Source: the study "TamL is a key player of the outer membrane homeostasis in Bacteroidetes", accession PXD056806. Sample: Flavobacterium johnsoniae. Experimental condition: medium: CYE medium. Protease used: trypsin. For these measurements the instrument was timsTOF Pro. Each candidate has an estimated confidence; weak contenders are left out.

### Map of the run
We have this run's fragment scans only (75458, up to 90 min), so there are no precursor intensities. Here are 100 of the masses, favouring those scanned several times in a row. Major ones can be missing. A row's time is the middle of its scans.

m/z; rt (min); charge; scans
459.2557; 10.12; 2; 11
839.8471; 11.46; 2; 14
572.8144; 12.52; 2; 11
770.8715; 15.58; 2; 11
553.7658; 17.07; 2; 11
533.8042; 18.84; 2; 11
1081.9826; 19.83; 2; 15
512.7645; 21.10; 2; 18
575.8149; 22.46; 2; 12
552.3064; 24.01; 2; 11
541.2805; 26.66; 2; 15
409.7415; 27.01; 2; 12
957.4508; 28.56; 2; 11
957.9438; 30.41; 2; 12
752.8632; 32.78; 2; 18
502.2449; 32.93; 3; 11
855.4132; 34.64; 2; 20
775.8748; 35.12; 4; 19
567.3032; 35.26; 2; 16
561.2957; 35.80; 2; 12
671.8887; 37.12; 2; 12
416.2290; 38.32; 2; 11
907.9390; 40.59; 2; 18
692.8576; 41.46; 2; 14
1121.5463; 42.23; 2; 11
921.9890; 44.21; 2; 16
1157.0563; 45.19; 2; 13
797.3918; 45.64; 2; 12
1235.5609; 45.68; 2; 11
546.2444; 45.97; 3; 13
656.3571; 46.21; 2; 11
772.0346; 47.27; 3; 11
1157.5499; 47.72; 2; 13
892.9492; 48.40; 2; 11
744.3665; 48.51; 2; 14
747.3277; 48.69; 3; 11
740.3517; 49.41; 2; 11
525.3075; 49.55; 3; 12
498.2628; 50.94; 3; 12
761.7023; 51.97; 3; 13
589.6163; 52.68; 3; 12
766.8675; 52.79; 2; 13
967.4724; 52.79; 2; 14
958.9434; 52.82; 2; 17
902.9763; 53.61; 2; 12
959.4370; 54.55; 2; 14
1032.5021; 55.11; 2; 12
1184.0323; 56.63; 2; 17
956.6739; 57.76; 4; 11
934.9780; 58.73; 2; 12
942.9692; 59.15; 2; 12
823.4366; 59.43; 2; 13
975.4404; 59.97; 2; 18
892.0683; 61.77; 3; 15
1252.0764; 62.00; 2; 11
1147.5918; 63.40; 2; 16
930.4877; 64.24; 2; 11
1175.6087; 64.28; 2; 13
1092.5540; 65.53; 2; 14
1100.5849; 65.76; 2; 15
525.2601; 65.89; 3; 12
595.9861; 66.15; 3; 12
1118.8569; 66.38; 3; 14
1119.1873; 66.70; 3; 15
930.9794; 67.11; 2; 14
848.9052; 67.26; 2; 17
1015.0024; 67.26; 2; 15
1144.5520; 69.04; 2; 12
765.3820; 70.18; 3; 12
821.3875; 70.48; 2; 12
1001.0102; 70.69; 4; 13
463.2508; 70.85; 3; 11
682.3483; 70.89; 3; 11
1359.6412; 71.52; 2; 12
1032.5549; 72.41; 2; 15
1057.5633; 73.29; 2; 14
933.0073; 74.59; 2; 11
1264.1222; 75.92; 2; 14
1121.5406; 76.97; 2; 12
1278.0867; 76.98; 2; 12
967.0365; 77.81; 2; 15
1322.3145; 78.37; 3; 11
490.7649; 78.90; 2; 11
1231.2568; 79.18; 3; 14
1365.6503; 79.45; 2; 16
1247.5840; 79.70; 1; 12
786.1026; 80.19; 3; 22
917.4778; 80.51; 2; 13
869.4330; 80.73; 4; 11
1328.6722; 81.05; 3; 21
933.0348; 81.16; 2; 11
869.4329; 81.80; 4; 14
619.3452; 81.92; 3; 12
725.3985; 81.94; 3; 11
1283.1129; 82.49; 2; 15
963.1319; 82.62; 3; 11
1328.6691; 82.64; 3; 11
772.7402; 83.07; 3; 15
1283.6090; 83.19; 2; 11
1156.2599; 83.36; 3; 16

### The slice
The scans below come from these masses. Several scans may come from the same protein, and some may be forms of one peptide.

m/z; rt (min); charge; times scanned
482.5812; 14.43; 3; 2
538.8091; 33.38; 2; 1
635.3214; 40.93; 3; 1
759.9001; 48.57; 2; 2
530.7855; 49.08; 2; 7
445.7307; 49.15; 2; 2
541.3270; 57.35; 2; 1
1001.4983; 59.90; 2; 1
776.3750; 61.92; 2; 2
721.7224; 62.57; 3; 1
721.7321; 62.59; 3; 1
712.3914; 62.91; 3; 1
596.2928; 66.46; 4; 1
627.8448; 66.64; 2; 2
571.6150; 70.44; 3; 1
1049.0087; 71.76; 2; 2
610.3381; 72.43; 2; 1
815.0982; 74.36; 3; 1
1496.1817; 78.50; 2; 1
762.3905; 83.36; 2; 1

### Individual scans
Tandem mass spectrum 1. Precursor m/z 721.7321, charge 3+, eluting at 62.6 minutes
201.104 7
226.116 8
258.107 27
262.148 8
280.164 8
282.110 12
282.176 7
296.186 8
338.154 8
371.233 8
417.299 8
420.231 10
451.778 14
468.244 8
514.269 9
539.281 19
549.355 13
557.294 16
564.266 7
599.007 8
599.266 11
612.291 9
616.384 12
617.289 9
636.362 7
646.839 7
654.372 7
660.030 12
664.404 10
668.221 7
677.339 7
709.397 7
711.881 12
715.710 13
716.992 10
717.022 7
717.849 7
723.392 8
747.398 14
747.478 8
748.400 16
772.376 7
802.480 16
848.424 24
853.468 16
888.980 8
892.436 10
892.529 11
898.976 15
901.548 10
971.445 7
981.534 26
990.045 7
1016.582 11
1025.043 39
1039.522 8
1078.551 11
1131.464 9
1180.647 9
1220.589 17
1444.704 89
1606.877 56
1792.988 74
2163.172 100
Interpretation: GEAISVIADKYDVSVAEIKR (good)
From: Peptidoglycan-binding LysM (Fjoh_0246, A5FND2)
Annotated peaks: 258.11 b3, 539.28 b6-H2O, 557.29 b6, 616.38 y5, 654.37 y11(2+), 711.88 y12(2+), 715.71 parent-H2O(3+), 723.39 b8-H2O, 747.40 y13(2+), 802.48 y7, 853.47 y15(2+), 901.55 y8, 1016.58 y9, 1606.88 y14, 1792.99 y16, 2163.17 parent

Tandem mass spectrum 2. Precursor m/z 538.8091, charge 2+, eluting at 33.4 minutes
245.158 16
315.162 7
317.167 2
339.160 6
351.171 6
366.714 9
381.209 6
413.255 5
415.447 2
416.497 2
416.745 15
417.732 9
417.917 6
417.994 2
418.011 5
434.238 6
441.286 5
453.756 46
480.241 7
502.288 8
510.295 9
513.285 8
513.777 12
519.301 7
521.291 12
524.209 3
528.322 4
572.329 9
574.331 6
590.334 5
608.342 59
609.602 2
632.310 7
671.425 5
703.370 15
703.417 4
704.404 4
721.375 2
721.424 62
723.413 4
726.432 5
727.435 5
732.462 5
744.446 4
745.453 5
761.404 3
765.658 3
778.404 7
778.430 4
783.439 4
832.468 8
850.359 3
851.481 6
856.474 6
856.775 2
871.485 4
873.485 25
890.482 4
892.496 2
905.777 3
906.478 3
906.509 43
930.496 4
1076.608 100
Interpretation: GIGQIKFEGK (firm)
From: Xylose isomerase (xylA, A5FID3)
Annotated peaks: 315.16 y3-H2O, 339.16 b4-NH3, 453.76 y8(2+), 480.24 y4, 510.30 y9(2+), 590.33 y5-H2O, 608.34 y5, 703.42 y6-H2O, 704.40 y6-NH3, 721.42 y6, 726.43 b7-H2O, 744.45 b7, 832.47 y7-NH3, 873.49 b8, 906.51 y8, 930.50 b9, 1076.61 parent

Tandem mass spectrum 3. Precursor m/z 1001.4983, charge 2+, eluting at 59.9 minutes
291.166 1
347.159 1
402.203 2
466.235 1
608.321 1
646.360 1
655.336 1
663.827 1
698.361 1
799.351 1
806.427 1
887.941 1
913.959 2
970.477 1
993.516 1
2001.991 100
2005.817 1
Interpretation: DLYTIAHENGELNLQSGK (tentative)
From: Xylose isomerase (xylA, A5FID3), if the peptide is right
Annotated peaks: 291.17 y3, 402.20 y4-NH3, 646.36 y6, 2001.99 parent

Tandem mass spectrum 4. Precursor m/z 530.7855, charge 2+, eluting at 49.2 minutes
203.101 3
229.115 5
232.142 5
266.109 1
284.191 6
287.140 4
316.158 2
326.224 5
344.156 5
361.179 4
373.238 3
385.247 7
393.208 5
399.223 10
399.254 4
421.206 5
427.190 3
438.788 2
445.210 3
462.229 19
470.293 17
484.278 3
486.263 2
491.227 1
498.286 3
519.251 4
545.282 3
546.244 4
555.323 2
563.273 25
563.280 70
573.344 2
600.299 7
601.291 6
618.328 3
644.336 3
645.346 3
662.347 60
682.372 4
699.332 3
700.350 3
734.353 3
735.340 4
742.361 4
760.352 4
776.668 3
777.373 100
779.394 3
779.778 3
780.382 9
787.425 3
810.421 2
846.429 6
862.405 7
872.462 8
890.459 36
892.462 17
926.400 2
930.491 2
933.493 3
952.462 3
Interpretation: GLLDVTTEGR (firm)
From: TonB-linked outer membrane protein, SusC/RagA family (SAMN05444388_10231, A0A1M5IDF3)
Annotated peaks: 203.10 internal-TT, 232.14 y2, 344.16 y3-NH3, 361.18 y3, 399.22 b4, 445.21 y4-NH3, 462.23 y4, 470.29 a5, 498.29 b5, 546.24 y5-NH3, 563.28 y5, 644.34 y6-H2O, 662.35 y6, 682.37 b7-H2O, 760.35 y7-NH3, 777.37 y7, 890.46 y8

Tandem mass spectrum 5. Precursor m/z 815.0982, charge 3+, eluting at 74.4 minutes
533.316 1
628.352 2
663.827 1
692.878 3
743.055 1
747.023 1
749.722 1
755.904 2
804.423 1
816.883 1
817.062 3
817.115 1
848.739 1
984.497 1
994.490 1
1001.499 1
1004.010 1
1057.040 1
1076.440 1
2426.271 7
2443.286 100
Interpretation: LSLKDLYTIAHENGELNLQSGK (tentative)
From: Xylose isomerase (xylA, A5FID3), if the peptide is right
Annotated peaks: 628.35 b11(2+), 692.88 b12(2+), 1001.50 y18(2+), 1057.04 y19-NH3(2+), 2443.29 parent

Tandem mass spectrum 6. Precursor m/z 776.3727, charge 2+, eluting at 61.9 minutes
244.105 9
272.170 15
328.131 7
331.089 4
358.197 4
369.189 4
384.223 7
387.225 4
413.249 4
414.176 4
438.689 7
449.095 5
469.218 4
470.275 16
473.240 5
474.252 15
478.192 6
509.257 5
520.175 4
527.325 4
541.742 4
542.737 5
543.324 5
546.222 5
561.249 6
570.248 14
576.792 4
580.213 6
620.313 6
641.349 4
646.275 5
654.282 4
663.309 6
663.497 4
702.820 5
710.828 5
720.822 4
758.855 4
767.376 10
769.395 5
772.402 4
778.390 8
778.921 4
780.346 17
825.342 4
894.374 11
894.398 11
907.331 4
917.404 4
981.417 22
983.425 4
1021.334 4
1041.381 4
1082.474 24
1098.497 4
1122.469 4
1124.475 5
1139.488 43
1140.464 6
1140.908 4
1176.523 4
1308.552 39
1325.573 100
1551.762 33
Interpretation: LLWGTSNC[+57.0215]FSNPR (firm)
From: Xylose isomerase (xylA, A5FID3)
Annotated peaks: 272.17 y2, 369.19 y3-NH3, 413.25 b3, 438.69 y7-H2O(2+), 470.28 b4, 473.24 y4, 541.74 y9(2+), 561.25 y10-H2O(2+), 570.25 y10(2+), 620.31 y5, 654.28 y11-H2O(2+), 710.83 y12-H2O(2+), 767.38 parent-H2O(2+), 772.40 b7, 780.35 y6, 894.40 y7, 981.42 y8, 1082.47 y9, 1122.47 y10-NH3, 1139.49 y10, 1308.55 y11-NH3, 1325.57 y11

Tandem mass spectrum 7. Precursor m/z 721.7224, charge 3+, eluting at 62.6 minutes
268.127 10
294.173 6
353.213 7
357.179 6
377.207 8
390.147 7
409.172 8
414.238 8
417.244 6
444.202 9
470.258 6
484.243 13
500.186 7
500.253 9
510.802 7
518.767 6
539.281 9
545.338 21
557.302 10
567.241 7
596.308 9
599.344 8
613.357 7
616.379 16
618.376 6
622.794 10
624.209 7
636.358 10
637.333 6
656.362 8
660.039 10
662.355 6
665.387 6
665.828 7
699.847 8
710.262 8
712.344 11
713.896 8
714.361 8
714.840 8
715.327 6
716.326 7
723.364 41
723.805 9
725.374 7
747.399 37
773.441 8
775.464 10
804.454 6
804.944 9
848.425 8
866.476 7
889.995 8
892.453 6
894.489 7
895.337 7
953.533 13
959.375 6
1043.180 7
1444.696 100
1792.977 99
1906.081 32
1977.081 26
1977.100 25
The same precursor as scan 1 and at about the same time. Recurring here: scan 1's b6, y5, y13(2+) and y16.
Interpretation: GEAISVIADKYDVSVAEIKR (good)
From: Peptidoglycan-binding LysM (Fjoh_0246, A5FND2)
Annotated peaks: 539.28 b6-H2O, 545.34 y4, 557.30 b6, 599.34 y5-NH3, 616.38 y5, 747.40 y13(2+), 953.53 y17(2+), 1792.98 y16, 1906.08 y17, 1977.10 y18

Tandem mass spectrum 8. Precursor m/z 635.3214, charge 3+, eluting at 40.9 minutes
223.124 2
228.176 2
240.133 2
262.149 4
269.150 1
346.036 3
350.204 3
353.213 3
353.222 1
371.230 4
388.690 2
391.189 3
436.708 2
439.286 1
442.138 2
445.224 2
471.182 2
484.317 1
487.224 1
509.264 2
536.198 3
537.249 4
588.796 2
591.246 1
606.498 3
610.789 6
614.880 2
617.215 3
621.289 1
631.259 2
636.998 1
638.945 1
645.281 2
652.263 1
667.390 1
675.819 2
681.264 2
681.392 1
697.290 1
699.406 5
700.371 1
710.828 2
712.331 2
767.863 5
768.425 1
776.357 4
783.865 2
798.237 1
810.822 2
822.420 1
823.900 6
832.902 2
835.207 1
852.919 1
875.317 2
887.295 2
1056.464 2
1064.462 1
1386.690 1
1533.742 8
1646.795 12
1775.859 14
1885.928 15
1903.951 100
Interpretation: no peptide assigned

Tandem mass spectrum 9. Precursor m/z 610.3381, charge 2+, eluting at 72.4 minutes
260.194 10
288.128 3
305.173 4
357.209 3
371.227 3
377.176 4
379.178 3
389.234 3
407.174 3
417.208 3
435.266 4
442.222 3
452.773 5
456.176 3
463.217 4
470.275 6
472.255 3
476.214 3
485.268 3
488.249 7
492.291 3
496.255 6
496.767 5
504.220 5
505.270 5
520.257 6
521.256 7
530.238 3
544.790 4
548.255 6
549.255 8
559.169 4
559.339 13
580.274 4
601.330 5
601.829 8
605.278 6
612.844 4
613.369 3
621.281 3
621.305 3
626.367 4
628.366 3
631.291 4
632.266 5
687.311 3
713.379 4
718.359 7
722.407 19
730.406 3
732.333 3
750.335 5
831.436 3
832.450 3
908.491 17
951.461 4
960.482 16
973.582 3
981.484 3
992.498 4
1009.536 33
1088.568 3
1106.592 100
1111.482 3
Interpretation: IPTWYGIEIK (firm)
From: Outer membrane protein-like protein (Fjoh_3959, A5FCU8)
Annotated peaks: 260.19 y2, 371.23 y3-H2O, 389.23 y3, 463.22 internal-YGIE, 496.77 y8-NH3(2+), 505.27 y8(2+), 520.26 internal-WYGI, 544.79 y9-H2O(2+), 559.34 y5, 601.33 parent-H2O(2+), 601.83 parent-NH3(2+), 718.36 b6, 722.41 y6, 831.44 b7, 908.49 y7, 960.48 b8, 992.50 y8-NH3, 1009.54 y8, 1088.57 y9-H2O, 1106.59 y9

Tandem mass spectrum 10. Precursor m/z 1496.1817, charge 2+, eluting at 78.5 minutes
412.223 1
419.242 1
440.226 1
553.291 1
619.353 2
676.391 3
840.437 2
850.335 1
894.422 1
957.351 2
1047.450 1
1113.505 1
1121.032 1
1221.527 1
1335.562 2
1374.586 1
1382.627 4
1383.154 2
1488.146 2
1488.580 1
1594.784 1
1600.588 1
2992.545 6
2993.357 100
Interpretation: DLPNIDPESMYTSGNGQGFEYGSLPFR (tentative)
From: TonB-linked outer membrane protein, SusC/RagA family (SAMN05444388_10231, A0A1M5IDF3), if the peptide is right
Annotated peaks: 419.24 y3, 553.29 b5, 619.35 y5, 894.42 b8

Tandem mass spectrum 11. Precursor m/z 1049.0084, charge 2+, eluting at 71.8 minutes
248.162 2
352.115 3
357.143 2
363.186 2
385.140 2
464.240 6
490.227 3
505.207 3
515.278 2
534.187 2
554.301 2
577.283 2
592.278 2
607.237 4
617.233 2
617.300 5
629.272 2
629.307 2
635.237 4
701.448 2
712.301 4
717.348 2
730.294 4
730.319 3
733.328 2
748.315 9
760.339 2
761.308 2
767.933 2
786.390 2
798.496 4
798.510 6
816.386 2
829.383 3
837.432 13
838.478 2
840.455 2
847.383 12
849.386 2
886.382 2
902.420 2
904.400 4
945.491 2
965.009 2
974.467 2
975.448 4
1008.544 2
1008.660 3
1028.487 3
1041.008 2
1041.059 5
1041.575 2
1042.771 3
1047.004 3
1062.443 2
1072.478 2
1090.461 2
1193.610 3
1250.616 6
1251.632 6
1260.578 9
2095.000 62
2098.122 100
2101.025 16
Interpretation: TESGEMIVGAN[+0.9840]GLPLYTDTK (firm)
From: TonB-linked outer membrane protein, SusC/RagA family (SAMN05444388_10231, A0A1M5IDF3)
Annotated peaks: 248.16 y2, 357.14 b4-H2O, 363.19 y3, 464.24 y4, 607.24 a6, 617.23 b6-H2O, 617.30 y12-NH3(2+), 635.24 b6, 730.32 b7-H2O, 748.32 b7, 829.38 b8-H2O, 837.43 y7, 847.38 b8, 886.38 b9-H2O, 904.40 b9, 975.45 b10, 1072.48 b11-H2O, 1090.46 b11, 1193.61 y11, 1250.62 y12, 1260.58 b13

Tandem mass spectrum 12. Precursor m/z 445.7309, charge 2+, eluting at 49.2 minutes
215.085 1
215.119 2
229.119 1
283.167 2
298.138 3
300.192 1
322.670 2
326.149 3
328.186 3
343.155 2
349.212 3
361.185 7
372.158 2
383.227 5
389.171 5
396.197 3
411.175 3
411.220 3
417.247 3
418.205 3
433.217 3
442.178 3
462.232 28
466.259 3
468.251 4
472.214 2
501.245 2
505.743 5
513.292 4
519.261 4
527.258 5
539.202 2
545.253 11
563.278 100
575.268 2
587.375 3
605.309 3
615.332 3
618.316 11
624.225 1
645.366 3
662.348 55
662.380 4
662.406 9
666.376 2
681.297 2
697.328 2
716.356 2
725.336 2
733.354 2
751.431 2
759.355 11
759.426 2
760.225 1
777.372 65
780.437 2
Compared with scan 4, this peptide measures about 170.11 Da lighter. Shared peaks include that scan's y3, y4, y5, y6 and y7. Moved by the same mass: that scan's b4 to 229.12 (b2 here), b5 to 328.19 (b3 here).
Interpretation: LDVTTEGR (firm)
From: TonB-linked outer membrane protein, SusC/RagA family (SAMN05444388_10231, A0A1M5IDF3)
Annotated peaks: 229.12 b2, 300.19 a3, 322.67 y6-H2O(2+), 328.19 b3, 361.19 y3, 411.22 b4-H2O, 462.23 y4, 563.28 y5, 662.35 y6, 716.36 b7, 759.36 y7-H2O, 777.37 y7

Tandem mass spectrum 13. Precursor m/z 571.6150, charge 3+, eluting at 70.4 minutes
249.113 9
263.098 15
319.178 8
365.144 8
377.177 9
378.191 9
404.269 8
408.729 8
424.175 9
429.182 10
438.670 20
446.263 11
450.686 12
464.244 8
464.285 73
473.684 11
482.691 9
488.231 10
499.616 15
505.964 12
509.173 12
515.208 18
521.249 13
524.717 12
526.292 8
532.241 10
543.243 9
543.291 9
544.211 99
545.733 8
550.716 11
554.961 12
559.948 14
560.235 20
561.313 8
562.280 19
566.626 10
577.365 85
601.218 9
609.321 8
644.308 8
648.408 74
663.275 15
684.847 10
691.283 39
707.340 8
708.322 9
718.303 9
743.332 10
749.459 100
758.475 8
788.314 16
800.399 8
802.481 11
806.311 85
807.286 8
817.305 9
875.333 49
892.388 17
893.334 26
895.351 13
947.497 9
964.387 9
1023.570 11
Interpretation: HQYDFDSATAIGFLK (firm)
From: Xylose isomerase (xylA, A5FID3)
Annotated peaks: 429.18 b3, 438.67 b7-NH3(2+), 464.29 y4, 473.68 b8-H2O(2+), 482.69 b8(2+), 544.21 b4, 577.37 y5, 648.41 y6, 691.28 b5, 749.46 y7, 788.31 b6-H2O, 802.48 y8-H2O, 806.31 b6, 875.33 b7-H2O, 893.33 b7, 964.39 b8

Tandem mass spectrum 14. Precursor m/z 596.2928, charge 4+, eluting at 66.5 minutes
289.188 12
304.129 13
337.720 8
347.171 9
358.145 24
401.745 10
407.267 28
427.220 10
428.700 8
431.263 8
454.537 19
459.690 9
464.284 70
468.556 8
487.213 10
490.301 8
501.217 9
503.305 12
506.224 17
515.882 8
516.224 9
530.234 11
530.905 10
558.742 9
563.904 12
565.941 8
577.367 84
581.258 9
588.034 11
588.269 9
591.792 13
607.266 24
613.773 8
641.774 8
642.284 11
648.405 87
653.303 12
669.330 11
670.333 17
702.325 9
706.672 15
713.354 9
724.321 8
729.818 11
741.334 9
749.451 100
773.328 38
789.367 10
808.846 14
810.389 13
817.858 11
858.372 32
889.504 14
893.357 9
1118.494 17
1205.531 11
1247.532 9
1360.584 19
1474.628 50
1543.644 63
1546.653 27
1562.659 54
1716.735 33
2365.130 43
Compared with scan 13, this peptide measures about 669.32 Da heavier. The peaks in common include that scan's y4, y5, y6 and y7. Shifted by that mass: that scan's b5 to 1360.58 (b11 here), b7 to 1562.66 (b13 here).
Interpretation: PMEPSKHQYDFDSATAIGFLK (firm)
From: Xylose isomerase (xylA, A5FID3)
Annotated peaks: 289.19 y5(2+), 358.15 b3, 401.75 y8-H2O(2+), 407.27 y3, 431.26 internal-IGFL, 464.28 y4, 577.37 y5, 591.79 parent-H2O(4+), 607.27 b10(2+), 648.41 y6, 653.30 b6-NH3, 749.45 y7, 773.33 b13-NH3(2+), 789.37 b7-H2O, 808.85 b14-NH3(2+), 889.50 y9-H2O, 1360.58 b11, 1562.66 b13, 1716.74 b15-H2O

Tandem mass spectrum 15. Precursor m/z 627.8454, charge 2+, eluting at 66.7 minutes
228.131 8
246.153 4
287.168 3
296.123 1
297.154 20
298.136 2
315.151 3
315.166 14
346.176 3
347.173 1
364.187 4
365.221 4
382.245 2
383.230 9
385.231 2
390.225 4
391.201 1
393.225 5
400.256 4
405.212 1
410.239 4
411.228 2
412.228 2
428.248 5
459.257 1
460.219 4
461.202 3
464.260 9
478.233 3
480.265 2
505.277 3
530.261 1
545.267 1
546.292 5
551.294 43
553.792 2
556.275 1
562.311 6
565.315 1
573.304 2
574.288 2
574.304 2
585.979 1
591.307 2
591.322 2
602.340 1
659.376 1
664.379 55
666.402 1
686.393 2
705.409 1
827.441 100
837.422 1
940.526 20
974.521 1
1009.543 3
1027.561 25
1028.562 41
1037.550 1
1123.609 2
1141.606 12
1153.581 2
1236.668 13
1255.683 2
Interpretation: INSIYISAFAR (firm)
From: TonB-linked outer membrane protein, SusC/RagA family (SAMN05444388_10231, A0A1M5IDF3)
Annotated peaks: 228.13 b2, 246.15 y2, 287.17 a3, 297.15 b3-H2O, 298.14 b3-NH3, 315.17 b3, 346.18 internal-SIY-H2O, 364.19 internal-SIY, 393.23 y3, 400.26 a4, 405.21 y7-H2O(2+), 410.24 b4-H2O, 411.23 b4-NH3, 428.25 b4, 464.26 y4, 478.23 internal-NSIY, 505.28 y9-H2O(2+), 551.29 y5, 573.30 b5-H2O, 574.29 b5-NH3, 591.31 b5, 664.38 y6, 686.39 b6-H2O, 827.44 y7, 940.53 y8, 1009.54 b9, 1027.56 y9, 1123.61 y10-H2O, 1141.61 y10

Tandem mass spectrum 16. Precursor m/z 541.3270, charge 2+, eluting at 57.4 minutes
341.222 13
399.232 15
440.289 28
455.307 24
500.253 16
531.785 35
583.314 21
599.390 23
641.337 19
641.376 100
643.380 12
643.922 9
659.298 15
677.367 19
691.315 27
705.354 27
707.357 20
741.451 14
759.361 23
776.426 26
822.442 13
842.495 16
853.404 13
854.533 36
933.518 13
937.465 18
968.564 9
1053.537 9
Interpretation: unknown

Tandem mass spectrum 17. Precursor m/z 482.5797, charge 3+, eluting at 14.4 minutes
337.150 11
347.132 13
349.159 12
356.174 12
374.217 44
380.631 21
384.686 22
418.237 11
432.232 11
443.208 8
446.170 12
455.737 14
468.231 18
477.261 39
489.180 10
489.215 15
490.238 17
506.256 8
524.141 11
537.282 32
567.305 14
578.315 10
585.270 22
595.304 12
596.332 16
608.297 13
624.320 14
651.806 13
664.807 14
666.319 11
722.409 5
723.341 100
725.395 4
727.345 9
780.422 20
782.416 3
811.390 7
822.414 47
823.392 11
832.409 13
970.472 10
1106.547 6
Interpretation: KPNHFVGEYAQR (firm)
From: Peptidoglycan-binding LysM (Fjoh_0246, A5FND2)
Annotated peaks: 374.22 y3, 477.26 b4, 537.28 y4, 595.30 internal-PNHFV, 596.33 a5, 624.32 b5, 666.32 y5, 723.34 y6, 780.42 b7, 822.41 y7, 1106.55 y9

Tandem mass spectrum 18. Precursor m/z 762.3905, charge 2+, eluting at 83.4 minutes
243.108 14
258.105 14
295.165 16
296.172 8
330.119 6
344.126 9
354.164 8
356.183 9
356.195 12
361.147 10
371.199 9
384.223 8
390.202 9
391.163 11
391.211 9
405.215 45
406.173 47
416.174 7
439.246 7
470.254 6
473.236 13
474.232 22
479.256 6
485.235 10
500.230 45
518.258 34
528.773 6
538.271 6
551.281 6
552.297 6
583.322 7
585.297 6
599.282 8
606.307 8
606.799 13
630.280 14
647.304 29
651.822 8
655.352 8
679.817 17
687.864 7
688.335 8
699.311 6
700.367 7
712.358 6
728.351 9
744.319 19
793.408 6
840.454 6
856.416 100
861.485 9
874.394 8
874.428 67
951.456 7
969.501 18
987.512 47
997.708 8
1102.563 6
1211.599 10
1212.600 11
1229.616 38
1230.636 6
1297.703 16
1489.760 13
Interpretation: QELFENIINQYI (firm)
From: Xylose isomerase (xylA, A5FID3)
Annotated peaks: 243.11 internal-NQ, 258.11 b2, 295.17 y2, 354.16 b3-NH3, 356.20 internal-INQ, 390.20 internal-ELF, 391.16 internal-FEN, 405.22 y3-H2O, 406.17 internal-NQY, 518.26 b4, 630.28 b5-NH3, 647.30 b5, 744.32 b6-NH3, 856.42 b7-H2O, 874.43 b7, 969.50 b8-H2O, 987.51 b8, 1211.60 b10-H2O, 1212.60 b10-NH3, 1229.62 b10

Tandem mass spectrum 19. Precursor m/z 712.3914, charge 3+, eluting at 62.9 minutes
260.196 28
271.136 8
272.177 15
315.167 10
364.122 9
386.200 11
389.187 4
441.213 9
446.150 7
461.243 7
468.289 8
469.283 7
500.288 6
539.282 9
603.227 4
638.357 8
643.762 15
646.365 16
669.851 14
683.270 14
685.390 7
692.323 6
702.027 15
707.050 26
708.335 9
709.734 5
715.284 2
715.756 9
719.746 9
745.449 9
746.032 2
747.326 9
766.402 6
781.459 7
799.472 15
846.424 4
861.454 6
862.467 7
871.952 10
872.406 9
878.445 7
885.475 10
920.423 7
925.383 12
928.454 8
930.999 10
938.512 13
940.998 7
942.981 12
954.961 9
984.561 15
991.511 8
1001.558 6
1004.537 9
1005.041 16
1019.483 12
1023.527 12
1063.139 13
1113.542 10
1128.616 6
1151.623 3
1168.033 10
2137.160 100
Interpretation: KGEAISVIADKYDVSVAEIK (good)
From: Peptidoglycan-binding LysM (Fjoh_0246, A5FND2)
Annotated peaks: 260.20 y2, 315.17 b3, 386.20 b4, 638.36 b12(2+), 646.37 y6, 685.39 b7, 745.45 y7, 781.46 b8-NH3, 1023.53 y9, 1151.62 y10

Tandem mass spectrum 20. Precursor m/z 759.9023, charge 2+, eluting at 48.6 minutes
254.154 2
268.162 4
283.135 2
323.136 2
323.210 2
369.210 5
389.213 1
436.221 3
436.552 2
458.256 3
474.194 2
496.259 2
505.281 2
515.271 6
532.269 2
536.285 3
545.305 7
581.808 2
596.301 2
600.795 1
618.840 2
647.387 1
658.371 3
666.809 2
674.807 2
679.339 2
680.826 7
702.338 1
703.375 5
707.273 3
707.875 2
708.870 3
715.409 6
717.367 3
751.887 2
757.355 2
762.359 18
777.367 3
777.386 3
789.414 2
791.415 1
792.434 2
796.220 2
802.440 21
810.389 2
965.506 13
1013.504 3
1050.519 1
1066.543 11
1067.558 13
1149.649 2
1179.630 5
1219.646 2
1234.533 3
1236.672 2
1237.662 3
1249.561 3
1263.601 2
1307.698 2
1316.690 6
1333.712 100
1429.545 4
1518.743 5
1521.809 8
Interpretation: NAPGITYSGIGVNGAK (firm)
From: Peptidoglycan-binding LysM (Fjoh_0246, A5FND2)
Annotated peaks: 283.14 b3, 323.14 b4-NH3, 369.21 internal-PGIT, 389.21 y4, 436.22 b5-NH3, 536.29 b6-H2O, 545.31 y6, 581.81 y12-NH3(2+), 618.84 y13(2+), 715.41 y8, 717.37 b7, 802.44 y9, 965.51 y10, 1013.50 b11-H2O, 1066.54 y11, 1179.63 y12, 1219.65 y13-NH3, 1236.67 y13, 1316.69 y14-NH3, 1333.71 y14

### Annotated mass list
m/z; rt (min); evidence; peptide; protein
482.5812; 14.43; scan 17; KPNHFVGEYAQR; Peptidoglycan-binding LysM (A5FND2)
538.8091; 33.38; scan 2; GIGQIKFEGK; xylA
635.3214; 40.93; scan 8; unknown; -
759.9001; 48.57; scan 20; NAPGITYSGIGVNGAK; Peptidoglycan-binding LysM (A5FND2)
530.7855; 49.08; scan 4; GLLDVTTEGR; TonB-linked outer membrane protein, SusC/RagA family (A0A1M5IDF3)
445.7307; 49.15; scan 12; LDVTTEGR; TonB-linked outer membrane protein, SusC/RagA family (A0A1M5IDF3)
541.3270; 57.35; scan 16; unknown; -
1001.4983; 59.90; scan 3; DLYTIAHENGELNLQSGK (uncertain); xylA, if the peptide is right
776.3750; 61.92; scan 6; LLWGTSNC[+57.0215]FSNPR; xylA
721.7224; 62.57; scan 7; GEAISVIADKYDVSVAEIKR; Peptidoglycan-binding LysM (A5FND2)
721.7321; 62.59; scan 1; GEAISVIADKYDVSVAEIKR; Peptidoglycan-binding LysM (A5FND2)
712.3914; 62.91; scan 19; KGEAISVIADKYDVSVAEIK; Peptidoglycan-binding LysM (A5FND2)
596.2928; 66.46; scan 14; PMEPSKHQYDFDSATAIGFLK; xylA
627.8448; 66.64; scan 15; INSIYISAFAR; TonB-linked outer membrane protein, SusC/RagA family (A0A1M5IDF3)
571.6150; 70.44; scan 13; HQYDFDSATAIGFLK; xylA
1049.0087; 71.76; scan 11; TESGEMIVGAN[+0.9840]GLPLYTDTK; TonB-linked outer membrane protein, SusC/RagA family (A0A1M5IDF3)
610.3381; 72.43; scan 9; IPTWYGIEIK; Outer membrane protein-like protein (A5FCU8)
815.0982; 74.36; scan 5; LSLKDLYTIAHENGELNLQSGK (uncertain); xylA, if the peptide is right
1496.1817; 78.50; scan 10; DLPNIDPESMYTSGNGQGFEYGSLPFR (uncertain); TonB-linked outer membrane protein, SusC/RagA family (A0A1M5IDF3), if the peptide is right
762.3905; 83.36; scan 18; QELFENIINQYI; xylA

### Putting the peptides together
- Scans 1, 7, 17, 19 and 20: 4 peptides of Peptidoglycan-binding LysM (Fjoh_0246, A5FND2). These scans cover residues 209-229, 305-320 and 394-405 of its 473 residues.
- Scans 2, 6, 13, 14 and 18: 5 peptides of Xylose isomerase (xylA, A5FID3). These scans cover residues 12-21, 142-154, 240-260 and 430-441 of its 441 residues. Scans 3 and 5 may belong here too.
- Scans 4, 11, 12 and 15: 4 peptides of TonB-linked outer membrane protein, SusC/RagA family (SAMN05444388_10231, A0A1M5IDF3). These scans cover residues 830-849, 898-907 and 1003-1013 of its 1058 residues. Scan 10 may belong here too.